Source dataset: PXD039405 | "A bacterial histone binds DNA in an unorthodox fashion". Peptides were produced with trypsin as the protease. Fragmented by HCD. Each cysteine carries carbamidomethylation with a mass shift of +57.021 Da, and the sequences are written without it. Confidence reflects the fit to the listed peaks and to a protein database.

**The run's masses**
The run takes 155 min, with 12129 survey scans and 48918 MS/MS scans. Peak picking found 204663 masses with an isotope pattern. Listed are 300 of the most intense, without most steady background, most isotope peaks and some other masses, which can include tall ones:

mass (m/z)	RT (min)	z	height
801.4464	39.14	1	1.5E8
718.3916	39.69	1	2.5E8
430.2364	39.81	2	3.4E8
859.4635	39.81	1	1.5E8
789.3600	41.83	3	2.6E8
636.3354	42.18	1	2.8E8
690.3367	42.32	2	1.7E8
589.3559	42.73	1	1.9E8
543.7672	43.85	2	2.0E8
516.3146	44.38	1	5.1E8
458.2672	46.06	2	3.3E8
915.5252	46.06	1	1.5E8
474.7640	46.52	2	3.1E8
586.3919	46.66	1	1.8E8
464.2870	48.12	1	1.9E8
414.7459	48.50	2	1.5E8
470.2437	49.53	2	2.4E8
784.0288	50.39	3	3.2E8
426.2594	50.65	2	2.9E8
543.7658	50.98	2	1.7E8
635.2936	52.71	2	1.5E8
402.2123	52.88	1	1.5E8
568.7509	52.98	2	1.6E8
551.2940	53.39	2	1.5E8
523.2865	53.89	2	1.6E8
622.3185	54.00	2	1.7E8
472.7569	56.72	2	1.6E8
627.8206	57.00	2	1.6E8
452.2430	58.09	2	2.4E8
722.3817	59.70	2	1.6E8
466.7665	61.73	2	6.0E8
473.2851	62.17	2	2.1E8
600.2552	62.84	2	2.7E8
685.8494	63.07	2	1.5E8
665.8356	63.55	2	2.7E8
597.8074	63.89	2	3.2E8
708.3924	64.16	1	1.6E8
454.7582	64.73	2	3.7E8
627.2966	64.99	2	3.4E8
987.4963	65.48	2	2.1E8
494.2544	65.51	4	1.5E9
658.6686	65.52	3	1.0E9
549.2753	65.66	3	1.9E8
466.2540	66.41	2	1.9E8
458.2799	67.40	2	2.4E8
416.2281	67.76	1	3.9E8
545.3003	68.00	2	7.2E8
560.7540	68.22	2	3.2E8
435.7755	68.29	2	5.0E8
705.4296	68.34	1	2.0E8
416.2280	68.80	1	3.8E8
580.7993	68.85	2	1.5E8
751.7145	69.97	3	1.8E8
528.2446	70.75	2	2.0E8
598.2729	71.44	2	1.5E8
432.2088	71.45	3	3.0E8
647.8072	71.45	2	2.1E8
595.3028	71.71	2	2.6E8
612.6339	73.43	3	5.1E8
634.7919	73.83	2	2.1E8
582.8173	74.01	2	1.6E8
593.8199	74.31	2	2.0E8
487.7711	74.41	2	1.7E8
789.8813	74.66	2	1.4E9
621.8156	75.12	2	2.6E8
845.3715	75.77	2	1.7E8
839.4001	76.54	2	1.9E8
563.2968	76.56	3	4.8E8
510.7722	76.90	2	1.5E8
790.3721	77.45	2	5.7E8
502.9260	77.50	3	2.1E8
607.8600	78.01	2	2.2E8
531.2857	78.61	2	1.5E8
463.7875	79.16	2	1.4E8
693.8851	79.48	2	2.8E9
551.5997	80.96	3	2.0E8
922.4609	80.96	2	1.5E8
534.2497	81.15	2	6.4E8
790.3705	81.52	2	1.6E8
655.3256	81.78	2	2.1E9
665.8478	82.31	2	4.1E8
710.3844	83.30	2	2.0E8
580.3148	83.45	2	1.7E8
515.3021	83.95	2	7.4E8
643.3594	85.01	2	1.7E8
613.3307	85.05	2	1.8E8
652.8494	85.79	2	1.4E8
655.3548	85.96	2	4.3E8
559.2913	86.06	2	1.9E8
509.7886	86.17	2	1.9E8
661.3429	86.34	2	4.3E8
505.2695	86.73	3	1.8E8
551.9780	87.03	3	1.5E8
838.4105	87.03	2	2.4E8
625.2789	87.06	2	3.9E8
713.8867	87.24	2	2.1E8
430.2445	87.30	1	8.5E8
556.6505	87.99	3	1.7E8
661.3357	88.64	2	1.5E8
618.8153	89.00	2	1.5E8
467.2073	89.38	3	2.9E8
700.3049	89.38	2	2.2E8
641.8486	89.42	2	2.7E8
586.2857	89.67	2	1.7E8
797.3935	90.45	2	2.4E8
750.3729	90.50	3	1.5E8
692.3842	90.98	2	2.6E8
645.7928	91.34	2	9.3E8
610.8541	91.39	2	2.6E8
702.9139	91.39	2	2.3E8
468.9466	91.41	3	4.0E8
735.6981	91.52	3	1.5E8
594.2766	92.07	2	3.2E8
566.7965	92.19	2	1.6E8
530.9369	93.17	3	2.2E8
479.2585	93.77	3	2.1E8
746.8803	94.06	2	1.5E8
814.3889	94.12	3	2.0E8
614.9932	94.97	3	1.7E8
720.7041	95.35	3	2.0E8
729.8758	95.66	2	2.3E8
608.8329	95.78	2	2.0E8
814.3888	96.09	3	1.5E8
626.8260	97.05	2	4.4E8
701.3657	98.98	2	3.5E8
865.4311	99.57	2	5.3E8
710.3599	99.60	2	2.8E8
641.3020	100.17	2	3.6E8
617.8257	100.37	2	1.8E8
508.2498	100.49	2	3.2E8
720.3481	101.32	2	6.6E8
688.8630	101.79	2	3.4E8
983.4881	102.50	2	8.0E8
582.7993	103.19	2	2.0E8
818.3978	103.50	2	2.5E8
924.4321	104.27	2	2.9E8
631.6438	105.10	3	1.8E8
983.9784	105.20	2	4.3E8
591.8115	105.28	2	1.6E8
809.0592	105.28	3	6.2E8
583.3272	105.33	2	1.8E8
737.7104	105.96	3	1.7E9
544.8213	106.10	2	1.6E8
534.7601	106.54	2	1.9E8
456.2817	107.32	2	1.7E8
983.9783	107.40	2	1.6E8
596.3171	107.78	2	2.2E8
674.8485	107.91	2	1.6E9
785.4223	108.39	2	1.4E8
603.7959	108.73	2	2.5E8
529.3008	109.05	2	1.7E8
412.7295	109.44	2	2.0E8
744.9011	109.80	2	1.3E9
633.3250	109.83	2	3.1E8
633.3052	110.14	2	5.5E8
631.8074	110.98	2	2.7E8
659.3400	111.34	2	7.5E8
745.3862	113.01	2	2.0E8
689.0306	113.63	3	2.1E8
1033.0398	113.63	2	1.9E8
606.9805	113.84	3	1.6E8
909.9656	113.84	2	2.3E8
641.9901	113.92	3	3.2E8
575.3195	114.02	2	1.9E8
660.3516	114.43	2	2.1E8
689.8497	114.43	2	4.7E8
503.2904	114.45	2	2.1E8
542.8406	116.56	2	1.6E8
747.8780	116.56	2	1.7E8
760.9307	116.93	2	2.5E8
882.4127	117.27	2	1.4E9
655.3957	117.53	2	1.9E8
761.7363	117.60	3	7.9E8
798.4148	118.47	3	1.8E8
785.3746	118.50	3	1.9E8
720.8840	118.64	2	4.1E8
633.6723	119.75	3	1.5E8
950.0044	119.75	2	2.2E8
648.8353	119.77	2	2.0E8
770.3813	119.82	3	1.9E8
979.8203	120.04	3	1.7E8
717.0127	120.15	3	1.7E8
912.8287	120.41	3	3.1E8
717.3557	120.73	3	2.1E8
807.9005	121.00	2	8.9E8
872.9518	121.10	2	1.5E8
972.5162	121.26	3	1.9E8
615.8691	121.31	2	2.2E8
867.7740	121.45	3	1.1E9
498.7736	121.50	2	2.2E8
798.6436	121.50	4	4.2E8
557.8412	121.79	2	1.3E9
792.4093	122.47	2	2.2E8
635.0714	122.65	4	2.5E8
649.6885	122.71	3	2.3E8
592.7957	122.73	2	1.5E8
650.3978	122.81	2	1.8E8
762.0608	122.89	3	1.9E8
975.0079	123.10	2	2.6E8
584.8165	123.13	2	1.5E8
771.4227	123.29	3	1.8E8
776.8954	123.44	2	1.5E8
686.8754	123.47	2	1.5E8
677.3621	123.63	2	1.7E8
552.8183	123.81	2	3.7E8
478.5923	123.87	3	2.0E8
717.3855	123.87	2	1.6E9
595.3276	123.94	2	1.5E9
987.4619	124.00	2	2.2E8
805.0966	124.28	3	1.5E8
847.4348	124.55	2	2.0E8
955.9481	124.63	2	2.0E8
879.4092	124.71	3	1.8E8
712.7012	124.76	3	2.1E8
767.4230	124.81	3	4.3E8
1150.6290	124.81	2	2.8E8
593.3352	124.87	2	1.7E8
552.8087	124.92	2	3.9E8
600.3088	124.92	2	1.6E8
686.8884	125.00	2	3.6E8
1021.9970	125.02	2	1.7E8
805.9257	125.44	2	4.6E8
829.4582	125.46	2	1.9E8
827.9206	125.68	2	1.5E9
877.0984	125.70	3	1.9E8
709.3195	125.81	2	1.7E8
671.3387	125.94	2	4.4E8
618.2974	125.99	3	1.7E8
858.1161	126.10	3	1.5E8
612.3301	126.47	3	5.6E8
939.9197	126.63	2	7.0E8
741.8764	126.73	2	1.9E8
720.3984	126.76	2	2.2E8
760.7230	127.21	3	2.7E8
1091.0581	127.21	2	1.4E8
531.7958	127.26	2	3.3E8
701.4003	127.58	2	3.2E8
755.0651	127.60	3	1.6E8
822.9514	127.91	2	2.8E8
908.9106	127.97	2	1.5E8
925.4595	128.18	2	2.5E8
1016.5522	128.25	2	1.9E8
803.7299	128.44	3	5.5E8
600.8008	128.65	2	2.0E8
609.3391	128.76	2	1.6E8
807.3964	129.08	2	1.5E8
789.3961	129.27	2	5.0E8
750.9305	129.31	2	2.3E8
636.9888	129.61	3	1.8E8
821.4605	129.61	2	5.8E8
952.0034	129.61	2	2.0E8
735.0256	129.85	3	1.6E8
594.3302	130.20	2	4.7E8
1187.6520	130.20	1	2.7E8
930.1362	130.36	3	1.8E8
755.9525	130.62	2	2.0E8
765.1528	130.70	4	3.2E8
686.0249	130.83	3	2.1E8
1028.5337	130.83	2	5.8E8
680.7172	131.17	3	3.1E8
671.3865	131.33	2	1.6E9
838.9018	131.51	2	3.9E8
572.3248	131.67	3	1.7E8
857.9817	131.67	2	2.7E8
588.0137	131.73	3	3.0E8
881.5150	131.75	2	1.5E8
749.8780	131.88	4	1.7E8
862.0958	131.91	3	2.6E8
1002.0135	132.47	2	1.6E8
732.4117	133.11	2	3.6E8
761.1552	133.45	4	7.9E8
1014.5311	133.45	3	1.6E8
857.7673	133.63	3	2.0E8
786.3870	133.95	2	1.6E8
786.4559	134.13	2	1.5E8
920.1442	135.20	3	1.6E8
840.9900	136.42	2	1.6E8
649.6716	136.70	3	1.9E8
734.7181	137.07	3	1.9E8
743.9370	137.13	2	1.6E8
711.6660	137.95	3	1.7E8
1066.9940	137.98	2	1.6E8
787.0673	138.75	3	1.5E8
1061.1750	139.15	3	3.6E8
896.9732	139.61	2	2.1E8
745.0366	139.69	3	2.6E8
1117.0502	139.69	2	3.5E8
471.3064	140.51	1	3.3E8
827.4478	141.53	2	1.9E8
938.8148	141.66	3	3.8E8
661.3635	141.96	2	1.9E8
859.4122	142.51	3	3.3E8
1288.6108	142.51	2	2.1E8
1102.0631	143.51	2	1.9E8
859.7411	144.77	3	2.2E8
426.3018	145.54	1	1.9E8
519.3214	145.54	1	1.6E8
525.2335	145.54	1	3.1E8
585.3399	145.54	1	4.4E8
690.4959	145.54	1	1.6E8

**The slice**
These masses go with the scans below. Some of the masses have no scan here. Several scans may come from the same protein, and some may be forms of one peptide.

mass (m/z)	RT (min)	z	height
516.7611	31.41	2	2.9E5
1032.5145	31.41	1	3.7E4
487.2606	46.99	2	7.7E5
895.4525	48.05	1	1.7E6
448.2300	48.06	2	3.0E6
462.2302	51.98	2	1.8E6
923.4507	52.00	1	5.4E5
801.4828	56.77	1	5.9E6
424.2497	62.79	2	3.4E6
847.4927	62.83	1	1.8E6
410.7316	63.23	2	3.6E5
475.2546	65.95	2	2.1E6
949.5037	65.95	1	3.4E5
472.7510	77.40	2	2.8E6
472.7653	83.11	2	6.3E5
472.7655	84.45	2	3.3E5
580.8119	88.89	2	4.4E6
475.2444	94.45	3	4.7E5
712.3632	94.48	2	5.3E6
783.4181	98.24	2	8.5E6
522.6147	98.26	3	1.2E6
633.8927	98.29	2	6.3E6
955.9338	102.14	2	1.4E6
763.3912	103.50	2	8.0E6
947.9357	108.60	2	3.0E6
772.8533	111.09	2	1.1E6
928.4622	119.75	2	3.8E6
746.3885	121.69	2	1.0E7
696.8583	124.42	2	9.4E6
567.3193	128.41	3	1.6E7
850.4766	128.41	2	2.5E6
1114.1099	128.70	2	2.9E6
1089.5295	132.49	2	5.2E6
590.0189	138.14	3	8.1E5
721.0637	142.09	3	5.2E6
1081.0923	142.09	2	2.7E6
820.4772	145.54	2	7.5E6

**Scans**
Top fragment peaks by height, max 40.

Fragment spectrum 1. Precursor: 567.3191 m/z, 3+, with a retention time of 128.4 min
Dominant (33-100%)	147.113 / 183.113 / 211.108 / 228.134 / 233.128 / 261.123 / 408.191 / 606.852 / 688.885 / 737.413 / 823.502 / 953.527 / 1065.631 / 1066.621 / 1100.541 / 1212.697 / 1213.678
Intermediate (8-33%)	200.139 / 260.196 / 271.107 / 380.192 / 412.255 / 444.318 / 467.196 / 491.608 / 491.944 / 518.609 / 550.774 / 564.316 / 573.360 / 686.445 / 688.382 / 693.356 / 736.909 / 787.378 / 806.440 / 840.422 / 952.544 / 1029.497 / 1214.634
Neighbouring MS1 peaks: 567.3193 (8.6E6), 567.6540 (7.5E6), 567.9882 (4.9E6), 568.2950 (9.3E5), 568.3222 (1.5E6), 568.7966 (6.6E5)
Possible peptides:
1. INPYFLEHIEALIK, 99%
From: Carbamoyl-phosphate synthase (carB, Q6MPJ5)
What each peak is:
- y1, 147.113
- a2, 200.139
- b2-NH3, 211.108
- b2, 228.134
- y2, 260.196
- internal LEH, 380.192
- internal PYF, 408.191
- y7++, 412.255
- y4, 444.318
- y12+++, 491.608
- y12+++ isotope, 491.944
- y5, 573.360
- y10++, 606.852
- y6, 686.445
- y11++, 688.382
- y11++ isotope, 688.885
- y12++, 736.909
- y12++ isotope, 737.413
- internal PYFLEH, 787.378
- y7, 823.502
- y8, 952.544
- y9, 1065.631
- y10, 1212.697

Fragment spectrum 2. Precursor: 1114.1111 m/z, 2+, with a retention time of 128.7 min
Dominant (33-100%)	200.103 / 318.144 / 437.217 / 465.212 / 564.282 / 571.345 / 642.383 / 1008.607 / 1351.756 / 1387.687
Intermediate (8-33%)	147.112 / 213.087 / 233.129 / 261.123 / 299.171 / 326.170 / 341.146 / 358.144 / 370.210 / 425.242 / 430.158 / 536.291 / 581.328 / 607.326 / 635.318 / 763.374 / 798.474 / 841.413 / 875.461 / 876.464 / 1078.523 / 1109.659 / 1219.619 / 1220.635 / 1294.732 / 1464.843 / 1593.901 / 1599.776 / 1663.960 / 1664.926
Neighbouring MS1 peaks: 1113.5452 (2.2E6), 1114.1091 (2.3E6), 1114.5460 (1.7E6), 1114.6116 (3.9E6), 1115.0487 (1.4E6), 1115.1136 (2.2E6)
Possible peptides:
1. PYGFVAQLGGQTPIGVAPDLVK, 99%
From: Carbamoyl-phosphate synthase (carB, Q6MPJ5)
What each peak is:
- y1, 147.112
- internal AQ, 200.103
- internal PD, 213.087
- a2, 233.129
- b2, 261.123
- internal VAQ, 299.171
- b3, 318.144
- internal PDL, 326.170
- internal AQLG, 370.210
- internal PDLV, 425.242
- a4, 437.217
- b4, 465.212
- a5, 536.291
- b5, 564.282
- y5, 571.345
- a6, 607.326
- b6, 635.318
- y6, 642.383
- b7, 763.374
- y8, 798.474
- b8, 876.464
- y10, 1008.607
- y11, 1109.659
- b12, 1219.619
- y13, 1294.732
- y14, 1351.756
- y15, 1464.843

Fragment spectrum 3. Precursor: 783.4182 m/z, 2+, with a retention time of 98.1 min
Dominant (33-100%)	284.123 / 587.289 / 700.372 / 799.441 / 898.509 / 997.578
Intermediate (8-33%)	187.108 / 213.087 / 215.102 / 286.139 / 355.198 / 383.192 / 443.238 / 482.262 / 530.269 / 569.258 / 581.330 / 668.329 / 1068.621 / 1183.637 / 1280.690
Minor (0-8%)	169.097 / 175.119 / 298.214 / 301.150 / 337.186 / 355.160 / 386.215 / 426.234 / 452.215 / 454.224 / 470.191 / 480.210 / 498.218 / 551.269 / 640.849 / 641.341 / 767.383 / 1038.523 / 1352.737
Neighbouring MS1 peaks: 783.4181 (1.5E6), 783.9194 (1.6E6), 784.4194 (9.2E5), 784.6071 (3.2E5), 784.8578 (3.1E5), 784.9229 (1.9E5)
Possible peptides:
1. VDAPDAVVVIGSGPNR, 99%
From: Carbamoyl-phosphate synthase (carB, Q6MPJ5)
What each peak is:
- internal AP, 169.097
- y1, 175.119
- a2, 187.108
- internal PD, 213.087
- b2, 215.102
- internal DAP, 284.123
- b3, 286.139
- internal VVV, 298.214
- internal APDA, 355.160
- a4, 355.198
- b4, 383.192
- y3, 386.215
- y4, 443.238
- b5-H2O, 480.210
- internal PDAVV, 482.262
- b5, 498.218
- y5, 530.269
- b6, 569.258
- internal PDAVVV, 581.330
- y6, 587.289
- y13++, 640.849
- b7, 668.329
- y7, 700.372
- b8, 767.383
- y8, 799.441
- y9, 898.509
- y10, 997.578
- y11, 1068.621
- y12, 1183.637
- y13, 1280.690

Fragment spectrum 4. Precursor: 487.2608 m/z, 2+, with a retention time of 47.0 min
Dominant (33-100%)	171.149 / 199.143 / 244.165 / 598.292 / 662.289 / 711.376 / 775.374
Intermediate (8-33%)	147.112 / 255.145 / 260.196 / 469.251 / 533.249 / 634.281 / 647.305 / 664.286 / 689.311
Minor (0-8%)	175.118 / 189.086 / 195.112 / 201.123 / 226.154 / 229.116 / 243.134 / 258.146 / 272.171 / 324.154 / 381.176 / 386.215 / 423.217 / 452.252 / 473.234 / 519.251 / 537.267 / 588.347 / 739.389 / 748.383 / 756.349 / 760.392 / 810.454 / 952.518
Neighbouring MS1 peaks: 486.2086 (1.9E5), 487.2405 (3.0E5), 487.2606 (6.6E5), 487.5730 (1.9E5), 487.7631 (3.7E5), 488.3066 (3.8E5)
Possible peptides:
1. VVIEM[Oxidation]NPR, 99%
From: Carbamoyl-phosphate synthase (carB, Q6MPJ5)
What each peak is:
- a2, 171.149
- y1, 175.118
- b2, 199.143
- internal IE, 243.134
- y2-NH3, 255.145
- y2, 272.171
- y3, 386.215
- y4-CH4SO, 469.251
- y4, 533.249
- y5-CH4SO, 598.292
- y5, 662.289
- y6-CH4SO, 711.376
- y6, 775.374

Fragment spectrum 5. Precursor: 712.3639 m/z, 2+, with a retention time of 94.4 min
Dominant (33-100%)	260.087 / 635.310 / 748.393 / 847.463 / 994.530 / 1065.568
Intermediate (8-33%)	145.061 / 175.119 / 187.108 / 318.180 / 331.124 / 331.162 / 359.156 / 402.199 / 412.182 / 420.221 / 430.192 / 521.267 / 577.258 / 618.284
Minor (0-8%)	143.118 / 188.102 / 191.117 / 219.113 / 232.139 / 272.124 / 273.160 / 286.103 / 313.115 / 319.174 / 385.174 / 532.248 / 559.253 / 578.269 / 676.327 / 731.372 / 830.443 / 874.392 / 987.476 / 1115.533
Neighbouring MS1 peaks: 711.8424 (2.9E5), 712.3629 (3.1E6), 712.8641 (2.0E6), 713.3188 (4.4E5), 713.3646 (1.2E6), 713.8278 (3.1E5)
Possible peptides:
1. SGDVAFVINTTSGR, 99%
From: Carbamoyl-phosphate synthase (carB, Q6MPJ5)
What each peak is:
- b2, 145.061
- y1, 175.119
- internal AF-CO, 191.117
- internal AF, 219.113
- y2, 232.139
- b3, 260.087
- internal GDV, 272.124
- internal VAF, 318.180
- y3, 319.174
- a4, 331.162
- b4, 359.156
- a5, 402.199
- b5-H2O, 412.182
- y4, 420.221
- b5, 430.192
- y5, 521.267
- b6-H2O, 559.253
- b6, 577.258
- y6-NH3, 618.284
- y6, 635.310
- b7, 676.327
- y7-NH3, 731.372
- y7, 748.393
- y8-NH3, 830.443
- y8, 847.463
- b10-NH3, 987.476
- y9, 994.530
- y10, 1065.568

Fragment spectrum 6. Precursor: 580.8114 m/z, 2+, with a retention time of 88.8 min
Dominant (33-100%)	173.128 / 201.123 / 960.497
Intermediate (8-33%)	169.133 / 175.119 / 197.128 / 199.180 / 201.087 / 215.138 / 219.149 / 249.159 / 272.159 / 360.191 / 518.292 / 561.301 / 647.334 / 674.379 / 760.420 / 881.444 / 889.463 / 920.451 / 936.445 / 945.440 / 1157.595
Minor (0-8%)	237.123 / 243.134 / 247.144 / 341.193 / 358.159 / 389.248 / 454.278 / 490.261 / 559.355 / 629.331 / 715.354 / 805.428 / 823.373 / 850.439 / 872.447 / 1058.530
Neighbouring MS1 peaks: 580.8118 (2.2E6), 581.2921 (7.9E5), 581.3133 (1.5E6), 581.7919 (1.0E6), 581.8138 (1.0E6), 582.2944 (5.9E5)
Possible peptides:
1. TVAEIEELTR, 99%
From: Carbamoyl-phosphate synthase (carB, Q6MPJ5)
What each peak is:
- a2, 173.128
- y1, 175.119
- internal LT-H2O, 197.128
- internal AE, 201.087
- b2, 201.123
- internal LT, 215.138
- b3, 272.159
- y3, 389.248
- y4, 518.292
- y5, 647.334
- y6, 760.420
- y7, 889.463
- y8, 960.497
Probably co-isolated: LEDMIASVER, 2+, precursor 581.79. Ions: b2 243.134, b3 358.159, y4 490.261, y5 561.301, y6 674.379, y7 805.428, y8 920.451

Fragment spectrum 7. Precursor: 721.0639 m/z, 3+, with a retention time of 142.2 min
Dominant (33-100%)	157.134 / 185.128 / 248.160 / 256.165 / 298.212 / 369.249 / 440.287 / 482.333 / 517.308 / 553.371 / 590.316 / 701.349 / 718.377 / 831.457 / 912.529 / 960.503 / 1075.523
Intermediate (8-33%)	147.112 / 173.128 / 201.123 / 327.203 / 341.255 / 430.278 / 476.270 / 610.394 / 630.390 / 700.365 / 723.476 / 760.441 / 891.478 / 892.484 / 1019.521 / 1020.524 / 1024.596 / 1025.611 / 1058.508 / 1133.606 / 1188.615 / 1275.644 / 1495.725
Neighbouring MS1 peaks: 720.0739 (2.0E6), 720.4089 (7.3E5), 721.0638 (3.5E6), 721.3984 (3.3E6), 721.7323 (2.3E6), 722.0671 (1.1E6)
Possible peptides:
1. IAALLAIGYSLDELQNDITK, 99%
From: Carbamoyl-phosphate synthase (carB, Q6MPJ5)
What each peak is:
- y1, 147.112
- a2, 157.134
- internal SL-CO, 173.128
- b2, 185.128
- internal SL, 201.123
- y2, 248.160
- b3, 256.165
- internal ALL, 298.212
- a4, 341.255
- b4, 369.249
- y4, 476.270
- b5, 482.333
- b6, 553.371
- y5, 590.316
- y6-H2O, 700.365
- y6-NH3, 701.349
- y6, 718.377
- b8, 723.476
- y7, 831.457
- y8, 960.503
- y9-NH3, 1058.508
- y9, 1075.523
- y10, 1188.615
- y11, 1275.644
- y13, 1495.725

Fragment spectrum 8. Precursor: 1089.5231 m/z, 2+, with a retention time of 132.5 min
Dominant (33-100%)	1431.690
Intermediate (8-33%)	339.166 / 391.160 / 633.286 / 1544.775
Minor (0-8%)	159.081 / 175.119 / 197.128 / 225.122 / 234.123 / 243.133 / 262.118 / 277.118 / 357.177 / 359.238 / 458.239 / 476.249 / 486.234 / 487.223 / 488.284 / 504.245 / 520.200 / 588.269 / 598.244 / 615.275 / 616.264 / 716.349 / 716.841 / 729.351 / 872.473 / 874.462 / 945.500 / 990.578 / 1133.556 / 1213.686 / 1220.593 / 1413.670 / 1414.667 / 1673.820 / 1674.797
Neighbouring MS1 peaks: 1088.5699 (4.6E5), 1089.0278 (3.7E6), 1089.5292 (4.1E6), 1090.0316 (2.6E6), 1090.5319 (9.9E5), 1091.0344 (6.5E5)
Possible peptides:
1. ELNFEIPNSGMAGSLEEALR selected as M+1, 75%
2. none of these, 25%
From: Carbamoyl-phosphate synthase (carB, Q6MPJ5), if the peptide is right
What each peak is:
- y1, 175.119
- b2-H2O, 225.122
- internal NF-CO, 234.123
- b2, 243.133
- internal NF, 262.118
- internal FE, 277.118
- b3-H2O, 339.166
- b3, 357.177
- y3, 359.238
- internal NFE, 391.160
- a4, 476.249
- b4-H2O, 486.234
- b4-NH3, 487.223
- y4, 488.284
- b4, 504.245
- b5-H2O, 615.275
- b5-NH3, 616.264
- b5, 633.286
- y14++, 716.349
- b6-NH3, 729.351
- y8, 874.462
- y9, 945.500
- y11, 1133.556
- y12, 1220.593
- y14-H2O, 1413.670
- y14-NH3, 1414.667
- y14, 1431.690
- y15, 1544.775
- y16, 1673.820

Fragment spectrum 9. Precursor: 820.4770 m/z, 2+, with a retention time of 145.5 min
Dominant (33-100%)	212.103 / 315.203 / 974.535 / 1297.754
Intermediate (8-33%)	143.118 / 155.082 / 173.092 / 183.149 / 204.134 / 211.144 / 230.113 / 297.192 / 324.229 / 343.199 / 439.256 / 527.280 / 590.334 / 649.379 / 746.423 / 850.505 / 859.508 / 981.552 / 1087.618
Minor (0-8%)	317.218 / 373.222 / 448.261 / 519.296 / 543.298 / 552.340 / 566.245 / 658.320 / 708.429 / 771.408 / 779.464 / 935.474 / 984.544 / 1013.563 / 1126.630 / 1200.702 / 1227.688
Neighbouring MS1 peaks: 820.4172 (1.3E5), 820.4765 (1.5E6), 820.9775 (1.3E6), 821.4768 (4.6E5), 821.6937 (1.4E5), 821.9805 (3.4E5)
Possible peptides:
1. ATGIPLIDLGVAAMLGK, 99%
From: Carbamoyl-phosphate synthase (carB, Q6MPJ5)
What each peak is:
- b2-H2O, 155.082
- b2, 173.092
- internal IP-CO, 183.149
- y2, 204.134
- internal IP, 211.144
- b3-H2O, 212.103
- b3, 230.113
- a4, 315.203
- y3, 317.218
- internal IPL, 324.229
- b4, 343.199
- internal PLID, 439.256
- y4, 448.261
- y5, 519.296
- internal PLIDL, 552.340
- y6, 590.334
- y13++, 649.379
- y8, 746.423
- y9, 859.508
- y10, 974.535
- y11, 1087.618
- y12, 1200.702
- y13, 1297.754

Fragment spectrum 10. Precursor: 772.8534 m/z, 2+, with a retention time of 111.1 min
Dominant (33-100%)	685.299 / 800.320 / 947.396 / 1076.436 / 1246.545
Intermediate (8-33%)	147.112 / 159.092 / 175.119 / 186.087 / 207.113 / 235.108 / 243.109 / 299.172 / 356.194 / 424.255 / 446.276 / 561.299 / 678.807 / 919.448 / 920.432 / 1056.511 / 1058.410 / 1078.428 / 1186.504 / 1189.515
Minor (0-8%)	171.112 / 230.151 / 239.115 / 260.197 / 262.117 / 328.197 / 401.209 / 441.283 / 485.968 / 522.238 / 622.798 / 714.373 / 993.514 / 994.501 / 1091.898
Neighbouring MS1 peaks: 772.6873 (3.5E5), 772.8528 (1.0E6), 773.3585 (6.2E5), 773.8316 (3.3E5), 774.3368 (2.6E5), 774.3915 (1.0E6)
Possible peptides: not identified

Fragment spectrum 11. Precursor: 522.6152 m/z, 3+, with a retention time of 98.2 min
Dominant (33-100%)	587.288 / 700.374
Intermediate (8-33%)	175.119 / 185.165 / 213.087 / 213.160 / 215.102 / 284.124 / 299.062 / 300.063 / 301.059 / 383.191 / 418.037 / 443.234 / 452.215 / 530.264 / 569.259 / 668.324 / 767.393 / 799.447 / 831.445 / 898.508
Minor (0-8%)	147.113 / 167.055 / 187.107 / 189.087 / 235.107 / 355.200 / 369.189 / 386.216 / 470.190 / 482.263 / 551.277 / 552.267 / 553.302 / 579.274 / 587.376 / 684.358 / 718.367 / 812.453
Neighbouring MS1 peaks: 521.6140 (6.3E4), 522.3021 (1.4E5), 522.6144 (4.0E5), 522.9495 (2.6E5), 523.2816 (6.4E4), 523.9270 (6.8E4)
Same neutral mass as scan 3, in a different charge state and at about the same time. The peaks in common include that scan's y1, y3, y4, y5, y6, y7, y8 and y9.
Possible peptides:
1. VDAPDAVVVIGSGPNR, 99%
From: Carbamoyl-phosphate synthase (carB, Q6MPJ5)
What each peak is:
- y1, 175.119
- internal VI-CO, 185.165
- a2, 187.107
- internal PD, 213.087
- internal VI, 213.160
- b2, 215.102
- internal DAP, 284.124
- a4, 355.200
- y3-NH3, 369.189
- b4, 383.191
- y3, 386.216
- y4, 443.234
- internal PDAVV, 482.263
- y5, 530.264
- b6, 569.259
- y6, 587.288
- b7, 668.324
- y7, 700.374
- b8, 767.393
- y8, 799.447
- y9, 898.508

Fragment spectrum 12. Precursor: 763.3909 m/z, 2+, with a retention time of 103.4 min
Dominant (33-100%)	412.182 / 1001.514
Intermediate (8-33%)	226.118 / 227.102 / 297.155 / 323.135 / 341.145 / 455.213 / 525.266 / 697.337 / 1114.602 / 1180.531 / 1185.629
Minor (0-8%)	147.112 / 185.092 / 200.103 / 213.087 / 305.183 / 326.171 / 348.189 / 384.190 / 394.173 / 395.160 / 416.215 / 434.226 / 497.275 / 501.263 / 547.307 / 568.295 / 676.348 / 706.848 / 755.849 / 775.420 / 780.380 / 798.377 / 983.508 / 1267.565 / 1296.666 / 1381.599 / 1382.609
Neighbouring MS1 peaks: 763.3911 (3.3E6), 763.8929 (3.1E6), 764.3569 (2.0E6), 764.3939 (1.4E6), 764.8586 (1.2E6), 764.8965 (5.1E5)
Possible peptides:
1. DPQAIPEVELETGK, 99%
From: Carbamoyl-phosphate synthase (carB, Q6MPJ5)
What each peak is:
- y1, 147.112
- a2, 185.092
- internal QA, 200.103
- b2, 213.087
- internal PQ, 226.118
- internal PE, 227.102
- internal PQA, 297.155
- y3, 305.183
- b3-H2O, 323.135
- internal PEV, 326.171
- b3, 341.145
- a4, 384.190
- b4-H2O, 394.173
- b4-NH3, 395.160
- b4, 412.182
- y4-H2O, 416.215
- y4, 434.226
- internal PEVE, 455.213
- a5, 497.275
- y9++, 501.263
- b5, 525.266
- y5, 547.307
- internal PEVEL, 568.295
- y6, 676.348
- internal PEVELE, 697.337
- y7, 775.420
- y9-H2O, 983.508
- y9, 1001.514
- y10, 1114.602
- y11, 1185.629
- y12-NH3, 1296.666

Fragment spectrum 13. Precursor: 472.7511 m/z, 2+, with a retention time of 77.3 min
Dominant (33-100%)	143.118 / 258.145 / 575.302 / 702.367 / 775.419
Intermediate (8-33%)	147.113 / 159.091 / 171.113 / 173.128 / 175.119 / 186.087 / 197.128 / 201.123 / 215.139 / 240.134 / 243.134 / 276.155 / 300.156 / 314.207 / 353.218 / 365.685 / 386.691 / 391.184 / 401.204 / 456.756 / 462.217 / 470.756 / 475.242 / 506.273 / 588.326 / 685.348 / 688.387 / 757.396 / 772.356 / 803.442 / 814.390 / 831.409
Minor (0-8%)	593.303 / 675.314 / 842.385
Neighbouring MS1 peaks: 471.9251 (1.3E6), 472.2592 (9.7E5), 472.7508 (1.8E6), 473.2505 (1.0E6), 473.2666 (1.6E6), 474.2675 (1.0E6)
Possible peptides:
1. LENLNWR, 99%
From: Carbamoyl-phosphate synthase (carB, Q6MPJ5)
What each peak is:
- imm(W), 159.091
- y1, 175.119
- a2, 215.139
- b2, 243.134
- y3, 475.242
- y4, 588.326
- y5, 702.367
- y6-NH3, 814.390
- y6, 831.409

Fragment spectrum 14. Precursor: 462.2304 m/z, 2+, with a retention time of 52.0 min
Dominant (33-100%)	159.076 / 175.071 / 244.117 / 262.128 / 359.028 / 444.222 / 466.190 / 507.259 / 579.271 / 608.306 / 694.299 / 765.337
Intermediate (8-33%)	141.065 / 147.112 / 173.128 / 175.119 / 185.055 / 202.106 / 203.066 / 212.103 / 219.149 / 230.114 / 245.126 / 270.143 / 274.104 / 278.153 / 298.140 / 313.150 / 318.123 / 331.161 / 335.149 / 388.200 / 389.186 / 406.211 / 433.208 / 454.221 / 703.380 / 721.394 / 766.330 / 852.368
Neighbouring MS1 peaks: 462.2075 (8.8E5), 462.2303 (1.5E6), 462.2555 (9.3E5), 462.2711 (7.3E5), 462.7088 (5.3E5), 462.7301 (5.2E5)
Possible peptides:
1. DSLTTQMK, 98%
From: Carbamoyl-phosphate synthase (carB, Q6MPJ5)
What each peak is:
- y1, 147.112
- a2, 175.071
- b2-H2O, 185.055
- b2, 203.066
- y4-H2O++, 245.126
- y2, 278.153
- b3-H2O, 298.140
- internal TTQ-H2O, 313.150
- internal TTQ, 331.161
- y3-H2O, 388.200
- y3-NH3, 389.186
- y3, 406.211
- y4, 507.259
- y5, 608.306
- y6-H2O, 703.380
- y6, 721.394
Probably co-isolated: ASADLMCR, 2+, precursor 462.21. Ions: b2 159.076, y1 175.119, b3 230.114, y2 335.149, y3 466.190, y4 579.271, y5 694.299, y6 765.337, y7 852.368

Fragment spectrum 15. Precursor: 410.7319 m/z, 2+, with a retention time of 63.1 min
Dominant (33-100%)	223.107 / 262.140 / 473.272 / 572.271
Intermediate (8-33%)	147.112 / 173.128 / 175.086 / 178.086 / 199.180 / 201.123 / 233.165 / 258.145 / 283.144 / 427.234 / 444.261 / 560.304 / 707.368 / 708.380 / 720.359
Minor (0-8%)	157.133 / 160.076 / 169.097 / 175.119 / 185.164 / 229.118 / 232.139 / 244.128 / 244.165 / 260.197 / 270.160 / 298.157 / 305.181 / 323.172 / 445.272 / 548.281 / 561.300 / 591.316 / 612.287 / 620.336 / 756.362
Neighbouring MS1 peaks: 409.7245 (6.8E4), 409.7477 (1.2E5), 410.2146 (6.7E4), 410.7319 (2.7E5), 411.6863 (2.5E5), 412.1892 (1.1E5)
Possible peptides:
1. ISFPAGTK, 99%
From: Putative methylated-DNA methyltransferase (ybaZ, Q6MHA7)
What each peak is:
- y1, 147.112
- a2, 173.128
- b2, 201.123
- y3, 305.181
- b4-H2O, 427.234
- y5, 473.272
- y6, 620.336
- y7, 707.368

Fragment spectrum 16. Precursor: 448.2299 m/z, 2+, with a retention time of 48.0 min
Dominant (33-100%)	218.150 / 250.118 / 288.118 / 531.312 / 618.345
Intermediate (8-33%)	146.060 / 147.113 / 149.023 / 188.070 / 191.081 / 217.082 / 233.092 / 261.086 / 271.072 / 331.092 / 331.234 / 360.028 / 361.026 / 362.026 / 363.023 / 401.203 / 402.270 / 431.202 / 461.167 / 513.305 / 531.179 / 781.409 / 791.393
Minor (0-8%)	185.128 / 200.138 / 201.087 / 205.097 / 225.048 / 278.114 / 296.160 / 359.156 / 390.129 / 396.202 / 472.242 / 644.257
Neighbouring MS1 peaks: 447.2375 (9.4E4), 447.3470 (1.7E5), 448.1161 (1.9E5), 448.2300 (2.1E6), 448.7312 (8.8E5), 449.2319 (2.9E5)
Possible peptides:
1. NYSEALAK, 99%
From: Carbamoyl-phosphate synthase (carB, Q6MPJ5)
What each peak is:
- y1, 147.113
- internal AL, 185.128
- y2-H2O, 200.138
- internal EA, 201.087
- internal SE, 217.082
- y2, 218.150
- a2, 250.118
- b2-NH3, 261.086
- b2, 278.114
- internal SEA, 288.118
- y3, 331.234
- internal SEAL, 401.203
- y4, 402.270
- y5-H2O, 513.305
- y5, 531.312
- y6, 618.345
- y7, 781.409

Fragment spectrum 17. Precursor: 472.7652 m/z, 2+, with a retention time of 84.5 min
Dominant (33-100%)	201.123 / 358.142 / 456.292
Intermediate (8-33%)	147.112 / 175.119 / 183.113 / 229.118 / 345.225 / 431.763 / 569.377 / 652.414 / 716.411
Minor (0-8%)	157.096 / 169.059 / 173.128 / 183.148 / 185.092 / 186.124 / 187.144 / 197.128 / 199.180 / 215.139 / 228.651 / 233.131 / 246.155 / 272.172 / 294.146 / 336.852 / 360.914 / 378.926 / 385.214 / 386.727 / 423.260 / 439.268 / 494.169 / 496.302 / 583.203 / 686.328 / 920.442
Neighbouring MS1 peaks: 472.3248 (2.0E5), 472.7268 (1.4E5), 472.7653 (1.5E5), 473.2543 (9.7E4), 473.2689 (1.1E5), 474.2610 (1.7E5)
Possible peptides:
1. EVM[Oxidation]LPLAR, 99%
From: Carbamoyl-phosphate synthase (carB, Q6MPJ5)
What each peak is:
- y1, 175.119
- a2, 201.123
- y4++, 228.651
- b2, 229.118
- y2, 246.155
- b3-H2O, 358.142
- y4-NH3, 439.268
- y4, 456.292
- y5, 569.377
- y6-CH4SO, 652.414
- y6, 716.411

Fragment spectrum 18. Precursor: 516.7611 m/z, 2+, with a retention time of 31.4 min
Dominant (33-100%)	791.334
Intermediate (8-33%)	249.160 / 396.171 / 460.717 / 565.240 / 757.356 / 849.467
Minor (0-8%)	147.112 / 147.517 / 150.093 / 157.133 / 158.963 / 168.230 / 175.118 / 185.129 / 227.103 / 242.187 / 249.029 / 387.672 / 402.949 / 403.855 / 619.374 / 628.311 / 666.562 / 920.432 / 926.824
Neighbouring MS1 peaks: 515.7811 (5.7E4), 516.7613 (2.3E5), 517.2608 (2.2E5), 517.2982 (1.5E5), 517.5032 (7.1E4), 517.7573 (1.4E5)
Possible peptides:
1. LKPETCER, 85%
2. none of these, 15%
From: Carbamoyl-phosphate synthase (carB, Q6MPJ5)
What each peak is:
- y1, 175.118
- internal PE, 227.103
- b2, 242.187
- y6++, 396.171
- y4, 565.240
- y6, 791.334

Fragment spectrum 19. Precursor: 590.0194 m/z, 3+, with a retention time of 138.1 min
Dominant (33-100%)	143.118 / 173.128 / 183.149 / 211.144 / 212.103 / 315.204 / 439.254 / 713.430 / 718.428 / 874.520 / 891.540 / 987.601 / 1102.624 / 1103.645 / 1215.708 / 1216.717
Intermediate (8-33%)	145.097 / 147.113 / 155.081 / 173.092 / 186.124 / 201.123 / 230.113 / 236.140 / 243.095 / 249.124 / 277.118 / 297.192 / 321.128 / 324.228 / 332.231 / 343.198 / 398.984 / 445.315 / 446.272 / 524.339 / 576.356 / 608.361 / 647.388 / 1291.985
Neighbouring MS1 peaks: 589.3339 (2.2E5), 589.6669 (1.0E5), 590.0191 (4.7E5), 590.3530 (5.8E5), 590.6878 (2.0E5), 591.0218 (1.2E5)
Compared with scan 9, this peptide measures about 128.10 Da heavier. Shared peaks include scan 9's b2, b3 and b4. Shifted by that mass: that scan's y2 to 332.231 (y3 here), y3 to 445.315 (y4 here), y4 to 576.356 (y5 here), y5 to 647.388 (y6 here), y6 to 718.428 (y7 here).
Possible peptides:
1. ATGIPLIDLGVAAMLGKK, 99%
From: Carbamoyl-phosphate synthase (carB, Q6MPJ5)
What each peak is:
- a2, 145.097
- y1, 147.113
- b2-H2O, 155.081
- b2, 173.092
- internal IP-CO, 183.149
- internal GK, 186.124
- internal IP, 211.144
- b3-H2O, 212.103
- b3, 230.113
- y3-NH3, 315.204
- internal IPL, 324.228
- y3, 332.231
- b4, 343.198
- internal PLID, 439.254
- y4, 445.315
- y5, 576.356
- y12++, 608.361
- y6, 647.388
- y14++, 713.430
- y7, 718.428
- y9, 874.520
- y10, 987.601
- y11, 1102.624
- b12-H2O, 1103.645
- y12, 1215.708
- y12 isotope, 1216.717

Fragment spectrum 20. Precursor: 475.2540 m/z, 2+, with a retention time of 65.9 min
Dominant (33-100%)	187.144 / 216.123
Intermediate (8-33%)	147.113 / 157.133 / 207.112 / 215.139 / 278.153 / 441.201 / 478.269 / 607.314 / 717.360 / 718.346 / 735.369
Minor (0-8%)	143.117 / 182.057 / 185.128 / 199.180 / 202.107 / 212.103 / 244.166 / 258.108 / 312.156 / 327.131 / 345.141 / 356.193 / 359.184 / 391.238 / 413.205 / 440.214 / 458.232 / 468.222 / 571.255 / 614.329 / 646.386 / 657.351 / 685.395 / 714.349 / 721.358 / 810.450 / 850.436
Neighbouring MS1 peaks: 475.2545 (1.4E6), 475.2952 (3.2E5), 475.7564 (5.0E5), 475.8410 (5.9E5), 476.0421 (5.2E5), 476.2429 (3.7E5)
Possible peptides:
1. TLQESLMK, 99%
From: Carbamoyl-phosphate synthase (carB, Q6MPJ5)
What each peak is:
- y1, 147.113
- a2, 187.144
- b2, 215.139
- internal QE, 258.108
- y2, 278.153
- internal QES-H2O, 327.131
- internal QES, 345.141
- y6-H2O++, 359.184
- y3, 391.238
- y4, 478.269
- y5, 607.314
- y6-H2O, 717.360
- y6-NH3, 718.346
- y6, 735.369

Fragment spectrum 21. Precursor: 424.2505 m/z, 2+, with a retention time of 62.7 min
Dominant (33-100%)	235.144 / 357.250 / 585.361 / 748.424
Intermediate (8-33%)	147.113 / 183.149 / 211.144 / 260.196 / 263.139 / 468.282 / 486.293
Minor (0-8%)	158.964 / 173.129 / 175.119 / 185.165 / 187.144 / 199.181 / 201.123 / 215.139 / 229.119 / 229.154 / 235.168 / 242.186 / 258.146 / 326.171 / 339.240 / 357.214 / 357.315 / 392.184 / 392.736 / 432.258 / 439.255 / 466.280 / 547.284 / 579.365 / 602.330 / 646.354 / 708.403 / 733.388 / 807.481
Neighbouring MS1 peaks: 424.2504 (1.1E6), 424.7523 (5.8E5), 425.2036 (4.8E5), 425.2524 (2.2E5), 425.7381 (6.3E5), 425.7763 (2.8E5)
Possible peptides:
1. VYVEPLK, 99%
From: Carbamoyl-phosphate synthase (carB, Q6MPJ5)
What each peak is:
- y1, 147.113
- internal PL-CO, 183.149
- internal PL, 211.144
- internal VE, 229.119
- a2, 235.144
- y2-H2O, 242.186
- y2, 260.196
- b2, 263.139
- internal VEP, 326.171
- y3-H2O, 339.240
- y3, 357.250
- internal YVE, 392.184
- internal VEPL, 439.255
- y4-H2O, 468.282
- y4, 486.293
- y5, 585.361
- y6, 748.424
Probably co-isolated: LSVDSGLR, 2+, precursor 423.74. Ions: y1 175.119, b2 201.123, y4 432.258, y5 547.284, y6 646.354, y7 733.388

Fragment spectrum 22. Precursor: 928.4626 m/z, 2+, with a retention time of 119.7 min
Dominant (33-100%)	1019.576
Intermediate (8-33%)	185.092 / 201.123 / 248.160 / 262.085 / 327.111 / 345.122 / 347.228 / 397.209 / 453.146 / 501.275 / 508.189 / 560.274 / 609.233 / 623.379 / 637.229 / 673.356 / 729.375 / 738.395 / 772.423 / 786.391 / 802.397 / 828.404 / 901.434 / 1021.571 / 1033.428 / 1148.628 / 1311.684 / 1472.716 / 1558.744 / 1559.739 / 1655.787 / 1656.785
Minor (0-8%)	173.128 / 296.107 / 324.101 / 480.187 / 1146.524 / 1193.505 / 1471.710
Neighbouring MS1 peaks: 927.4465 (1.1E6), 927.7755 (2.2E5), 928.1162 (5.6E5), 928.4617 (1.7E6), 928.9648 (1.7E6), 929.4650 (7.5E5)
Possible peptides:
1. VTPSCYEPALDYIVTK, 99%
From: Carbamoyl-phosphate synthase (carB, Q6MPJ5)
What each peak is:
- a2, 173.128
- internal PS, 185.092
- b2, 201.123
- y2, 248.160
- internal CY-CO, 296.107
- internal CY, 324.101
- internal PSC-H2O, 327.111
- internal PSC, 345.122
- y3, 347.228
- internal PALD, 397.209
- internal CYE, 453.146
- internal PSCY, 508.189
- internal PALDY, 560.274
- y5, 623.379
- internal PSCYE, 637.229
- internal PALDYI, 673.356
- y6, 738.395
- y14++, 828.404
- y9, 1019.576
- y10, 1148.628
- y11, 1311.684
- y12, 1471.710
- y12 isotope, 1472.716
- y13, 1558.744
- y13 isotope, 1559.739
- y14, 1655.787
- y14 isotope, 1656.785

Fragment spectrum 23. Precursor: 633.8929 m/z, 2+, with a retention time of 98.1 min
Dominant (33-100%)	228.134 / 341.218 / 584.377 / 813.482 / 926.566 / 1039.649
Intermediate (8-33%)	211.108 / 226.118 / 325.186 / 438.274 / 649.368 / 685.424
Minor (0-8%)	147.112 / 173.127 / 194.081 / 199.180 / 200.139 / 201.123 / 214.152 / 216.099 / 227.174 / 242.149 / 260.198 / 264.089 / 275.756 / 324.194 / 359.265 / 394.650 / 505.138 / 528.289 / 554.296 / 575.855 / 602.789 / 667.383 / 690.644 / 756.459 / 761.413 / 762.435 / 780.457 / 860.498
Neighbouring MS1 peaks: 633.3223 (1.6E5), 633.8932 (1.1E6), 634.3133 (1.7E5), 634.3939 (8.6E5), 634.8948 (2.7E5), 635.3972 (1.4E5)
Possible peptides:
1. VQLLGATPQVIK, 99%
From: Carbamoyl-phosphate synthase (carB, Q6MPJ5)
What each peak is:
- y1, 147.112
- internal LL-CO, 199.180
- a2, 200.139
- b2-NH3, 211.108
- internal PQ, 226.118
- internal LL, 227.174
- b2, 228.134
- internal QL, 242.149
- y2, 260.198
- b3-NH3, 324.194
- internal PQV, 325.186
- b3, 341.218
- y3, 359.265
- internal PQVI, 438.274
- y5, 584.377
- y6, 685.424
- y7, 756.459
- b8, 780.457
- y8, 813.482
- y9, 926.566
- y10, 1039.649

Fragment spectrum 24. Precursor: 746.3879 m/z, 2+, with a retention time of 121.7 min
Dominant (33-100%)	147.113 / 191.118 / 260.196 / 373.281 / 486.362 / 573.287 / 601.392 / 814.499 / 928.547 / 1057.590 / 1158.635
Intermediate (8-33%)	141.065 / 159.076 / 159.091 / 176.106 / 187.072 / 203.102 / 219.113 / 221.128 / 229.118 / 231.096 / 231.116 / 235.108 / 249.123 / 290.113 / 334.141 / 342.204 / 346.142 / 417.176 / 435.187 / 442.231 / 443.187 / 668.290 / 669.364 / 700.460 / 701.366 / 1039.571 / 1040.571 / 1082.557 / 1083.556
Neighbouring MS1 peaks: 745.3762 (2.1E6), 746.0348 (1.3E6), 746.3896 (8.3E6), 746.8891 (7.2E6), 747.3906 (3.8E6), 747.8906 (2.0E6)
Possible peptides:
1. ADFTENNVDLLLK, 99%
From: Carbamoyl-phosphate synthase (carB, Q6MPJ5)
What each peak is:
- y1, 147.113
- a2, 159.076
- b2, 187.072
- internal TE-CO, 203.102
- internal FT-CO, 221.128
- internal DL, 229.118
- internal TE, 231.096
- internal FT, 249.123
- y2, 260.196
- b3, 334.141
- internal DLL, 342.204
- y3, 373.281
- b4-H2O, 417.176
- b4, 435.187
- internal NVDL, 442.231
- internal NNVD, 443.187
- y4, 486.362
- y5, 601.392
- y6, 700.460
- y7, 814.499
- y8, 928.547
- y9-H2O, 1039.571
- y9-NH3, 1040.571
- y9, 1057.590
- y10, 1158.635

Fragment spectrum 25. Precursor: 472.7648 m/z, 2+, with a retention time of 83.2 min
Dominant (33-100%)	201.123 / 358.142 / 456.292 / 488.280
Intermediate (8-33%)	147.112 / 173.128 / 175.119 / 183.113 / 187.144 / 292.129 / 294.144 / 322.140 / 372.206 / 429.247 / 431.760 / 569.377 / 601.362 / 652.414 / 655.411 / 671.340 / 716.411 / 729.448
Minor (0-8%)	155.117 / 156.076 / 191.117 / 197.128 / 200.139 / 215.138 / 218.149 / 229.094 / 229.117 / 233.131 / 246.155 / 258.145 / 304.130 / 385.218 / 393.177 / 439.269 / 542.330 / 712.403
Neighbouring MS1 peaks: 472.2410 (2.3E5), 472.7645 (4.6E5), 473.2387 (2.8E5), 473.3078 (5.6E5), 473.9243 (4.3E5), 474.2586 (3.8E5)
Same precursor as scan 17. Recurring here: that scan's b2, y1, y2, y4, y5 and y6.
Possible peptides:
1. EVM[Oxidation]LPLAR, 99%
From: Carbamoyl-phosphate synthase (carB, Q6MPJ5)
What each peak is:
- y1, 175.119
- a2, 201.123
- b2, 229.117
- y2, 246.155
- b3-H2O, 358.142
- y4-NH3, 439.269
- y4, 456.292
- y5, 569.377
- y6-CH4SO, 652.414
- y6, 716.411

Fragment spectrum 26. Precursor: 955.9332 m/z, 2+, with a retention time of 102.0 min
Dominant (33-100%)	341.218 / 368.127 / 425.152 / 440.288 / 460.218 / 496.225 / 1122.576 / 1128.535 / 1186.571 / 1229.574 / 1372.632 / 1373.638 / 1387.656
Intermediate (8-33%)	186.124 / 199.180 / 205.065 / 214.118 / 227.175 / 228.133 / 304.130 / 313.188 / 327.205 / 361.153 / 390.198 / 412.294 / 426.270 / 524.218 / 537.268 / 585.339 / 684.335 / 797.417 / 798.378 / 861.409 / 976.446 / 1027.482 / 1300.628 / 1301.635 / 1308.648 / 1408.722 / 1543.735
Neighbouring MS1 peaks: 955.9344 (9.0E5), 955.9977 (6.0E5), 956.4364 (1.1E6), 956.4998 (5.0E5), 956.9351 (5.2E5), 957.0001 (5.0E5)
Possible peptides:
1. M[Oxidation]GYGVSATTGTANFFNEK, 99%
From: Carbamoyl-phosphate synthase (carB, Q6MPJ5)
What each peak is:
- b2, 205.065
- b3-CH4SO, 304.130
- b4-CH4SO, 361.153
- b3, 368.127
- y3, 390.198
- b4, 425.152
- b5-CH4SO, 460.218
- a5, 496.225
- b5, 524.218
- y4, 537.268
- y5, 684.335
- y6, 798.378
- y9, 1027.482
- y10, 1128.535
- y11, 1229.574
- y12, 1300.628
- y12 isotope, 1301.635
- y13, 1387.656
- y15, 1543.735
Probably co-isolated: IINVVGEPIDEM[Oxidation]GPVNAK, 2+, precursor 956.00. Ions: b2 227.175, b3 341.218, b4 440.288, y6 585.339, y8 861.409, y9 976.446, y11 1186.571

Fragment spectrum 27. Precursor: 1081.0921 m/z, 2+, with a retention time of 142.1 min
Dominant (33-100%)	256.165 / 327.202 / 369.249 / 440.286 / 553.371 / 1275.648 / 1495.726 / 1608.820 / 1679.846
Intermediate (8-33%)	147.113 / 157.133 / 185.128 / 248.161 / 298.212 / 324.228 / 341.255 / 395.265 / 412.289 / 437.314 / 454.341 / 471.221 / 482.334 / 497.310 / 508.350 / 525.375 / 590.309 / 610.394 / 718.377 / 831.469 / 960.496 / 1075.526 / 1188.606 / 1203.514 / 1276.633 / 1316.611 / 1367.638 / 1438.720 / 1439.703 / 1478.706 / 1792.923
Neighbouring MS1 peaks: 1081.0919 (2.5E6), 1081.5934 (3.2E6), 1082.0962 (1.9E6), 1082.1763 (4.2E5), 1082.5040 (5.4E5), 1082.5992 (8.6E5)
The same neutral mass as scan 7, at another charge and at about the same time. Shared peaks include scan 7's y2, y5, y6, y8, y9, y10, y11 and y13.
Possible peptides:
1. IAALLAIGYSLDELQNDITK, 99%
From: Carbamoyl-phosphate synthase (carB, Q6MPJ5)
What each peak is:
- y1, 147.113
- a2, 157.133
- b2, 185.128
- y2, 248.161
- b3, 256.165
- internal ALL, 298.212
- a4, 341.255
- b4, 369.249
- a5, 454.341
- internal LQND, 471.221
- b5, 482.334
- a6, 525.375
- b6, 553.371
- y5, 590.309
- y6, 718.377
- y8, 960.496
- y9, 1075.526
- y10, 1188.606
- y11, 1275.648
- y13-NH3, 1478.706
- y13, 1495.726
- y14, 1608.820
- y15, 1679.846
- y16, 1792.923

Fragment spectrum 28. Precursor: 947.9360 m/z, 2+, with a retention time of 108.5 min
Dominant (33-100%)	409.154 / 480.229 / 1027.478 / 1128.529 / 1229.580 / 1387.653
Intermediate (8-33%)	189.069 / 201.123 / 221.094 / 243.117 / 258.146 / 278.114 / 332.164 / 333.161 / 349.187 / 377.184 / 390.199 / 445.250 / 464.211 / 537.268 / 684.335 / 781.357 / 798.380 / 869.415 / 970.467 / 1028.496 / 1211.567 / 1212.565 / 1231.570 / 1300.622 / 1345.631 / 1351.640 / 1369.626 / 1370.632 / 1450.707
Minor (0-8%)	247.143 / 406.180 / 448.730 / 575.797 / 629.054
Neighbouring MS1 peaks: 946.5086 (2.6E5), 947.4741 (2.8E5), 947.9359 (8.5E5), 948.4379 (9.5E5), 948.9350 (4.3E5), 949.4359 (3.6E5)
Compared with scan 26, the neutral mass is about 15.99 Da lighter. Recurring here: scan 26's y4, y5, y6, y9, y10, y11, y12 and y13. Moved by the same mass: scan 26's b2 to 189.069, b4 to 409.154.
Possible peptides:
1. MGYGVSATTGTANFFNEK, 99%
From: Carbamoyl-phosphate synthase (carB, Q6MPJ5)
What each peak is:
- b2, 189.069
- internal GY, 221.094
- y2-H2O, 258.146
- internal GYG, 278.114
- internal GYGV, 377.184
- y3, 390.199
- b4, 409.154
- y4, 537.268
- y5, 684.335
- y6-NH3, 781.357
- y6, 798.380
- y7, 869.415
- y8, 970.467
- y9, 1027.478
- y10, 1128.529
- y11-H2O, 1211.567
- y11-NH3, 1212.565
- y11, 1229.580
- y12, 1300.622
- y13-H2O, 1369.626
- y13-NH3, 1370.632
- y13, 1387.653

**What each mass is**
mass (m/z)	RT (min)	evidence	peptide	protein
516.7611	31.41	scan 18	LKPETCER	carB
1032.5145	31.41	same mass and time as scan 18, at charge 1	LKPETCER	carB
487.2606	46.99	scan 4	VVIEM[Oxidation]NPR	carB
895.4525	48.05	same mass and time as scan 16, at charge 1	NYSEALAK	carB
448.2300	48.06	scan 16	NYSEALAK	carB
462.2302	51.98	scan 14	DSLTTQMK	carB
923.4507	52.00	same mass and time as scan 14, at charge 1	DSLTTQMK	carB
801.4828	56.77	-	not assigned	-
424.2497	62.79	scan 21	VYVEPLK	carB
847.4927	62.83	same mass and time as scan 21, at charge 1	VYVEPLK	carB
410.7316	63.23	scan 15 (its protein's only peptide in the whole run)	ISFPAGTK	ybaZ (rests on one peptide)
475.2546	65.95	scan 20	TLQESLMK	carB
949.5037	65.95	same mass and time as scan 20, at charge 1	TLQESLMK	carB
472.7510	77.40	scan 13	LENLNWR	carB
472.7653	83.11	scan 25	EVM[Oxidation]LPLAR	carB
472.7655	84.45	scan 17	EVM[Oxidation]LPLAR	carB
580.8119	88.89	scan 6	TVAEIEELTR	carB
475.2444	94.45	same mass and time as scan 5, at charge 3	SGDVAFVINTTSGR	carB
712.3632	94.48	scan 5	SGDVAFVINTTSGR	carB
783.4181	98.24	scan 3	VDAPDAVVVIGSGPNR	carB
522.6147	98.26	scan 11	VDAPDAVVVIGSGPNR	carB
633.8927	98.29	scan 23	VQLLGATPQVIK	carB
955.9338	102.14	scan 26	M[Oxidation]GYGVSATTGTANFFNEK	carB
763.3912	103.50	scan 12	DPQAIPEVELETGK	carB
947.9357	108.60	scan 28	MGYGVSATTGTANFFNEK	carB
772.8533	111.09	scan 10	not assigned	-
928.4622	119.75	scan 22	VTPSCYEPALDYIVTK	carB
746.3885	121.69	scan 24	ADFTENNVDLLLK	carB
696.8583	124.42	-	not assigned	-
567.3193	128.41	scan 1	INPYFLEHIEALIK	carB
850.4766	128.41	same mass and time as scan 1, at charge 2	INPYFLEHIEALIK	carB
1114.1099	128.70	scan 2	PYGFVAQLGGQTPIGVAPDLVK	carB
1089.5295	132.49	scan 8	ELNFEIPNSGMAGSLEEALR selected as M+1 (uncertain)	carB, if the peptide is right
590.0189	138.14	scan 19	ATGIPLIDLGVAAMLGKK	carB
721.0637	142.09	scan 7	IAALLAIGYSLDELQNDITK	carB
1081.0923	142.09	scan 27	IAALLAIGYSLDELQNDITK	carB
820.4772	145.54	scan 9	ATGIPLIDLGVAAMLGK	carB

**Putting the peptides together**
- Scans 1, 2, 3, 4, 5, 6, 7, 9, 11, 12, 13, 14, 16, 17, 18, 19, 20, 21, 22, 23, 24, 25, 26, 27 and 28: 21 peptides of Carbamoyl-phosphate synthase (carB, Q6MPJ5). These scans cover residues 64-70, 113-124, 296-303, 322-357, 371-378, 389-396, 404-417, 438-461, 468-480, 544-559, 623-644, 790-797, 845-862, 868-874, 914-921, 946-953, 958-975 and 998-1011 of its 1064 residues. Scan 8 may belong here too.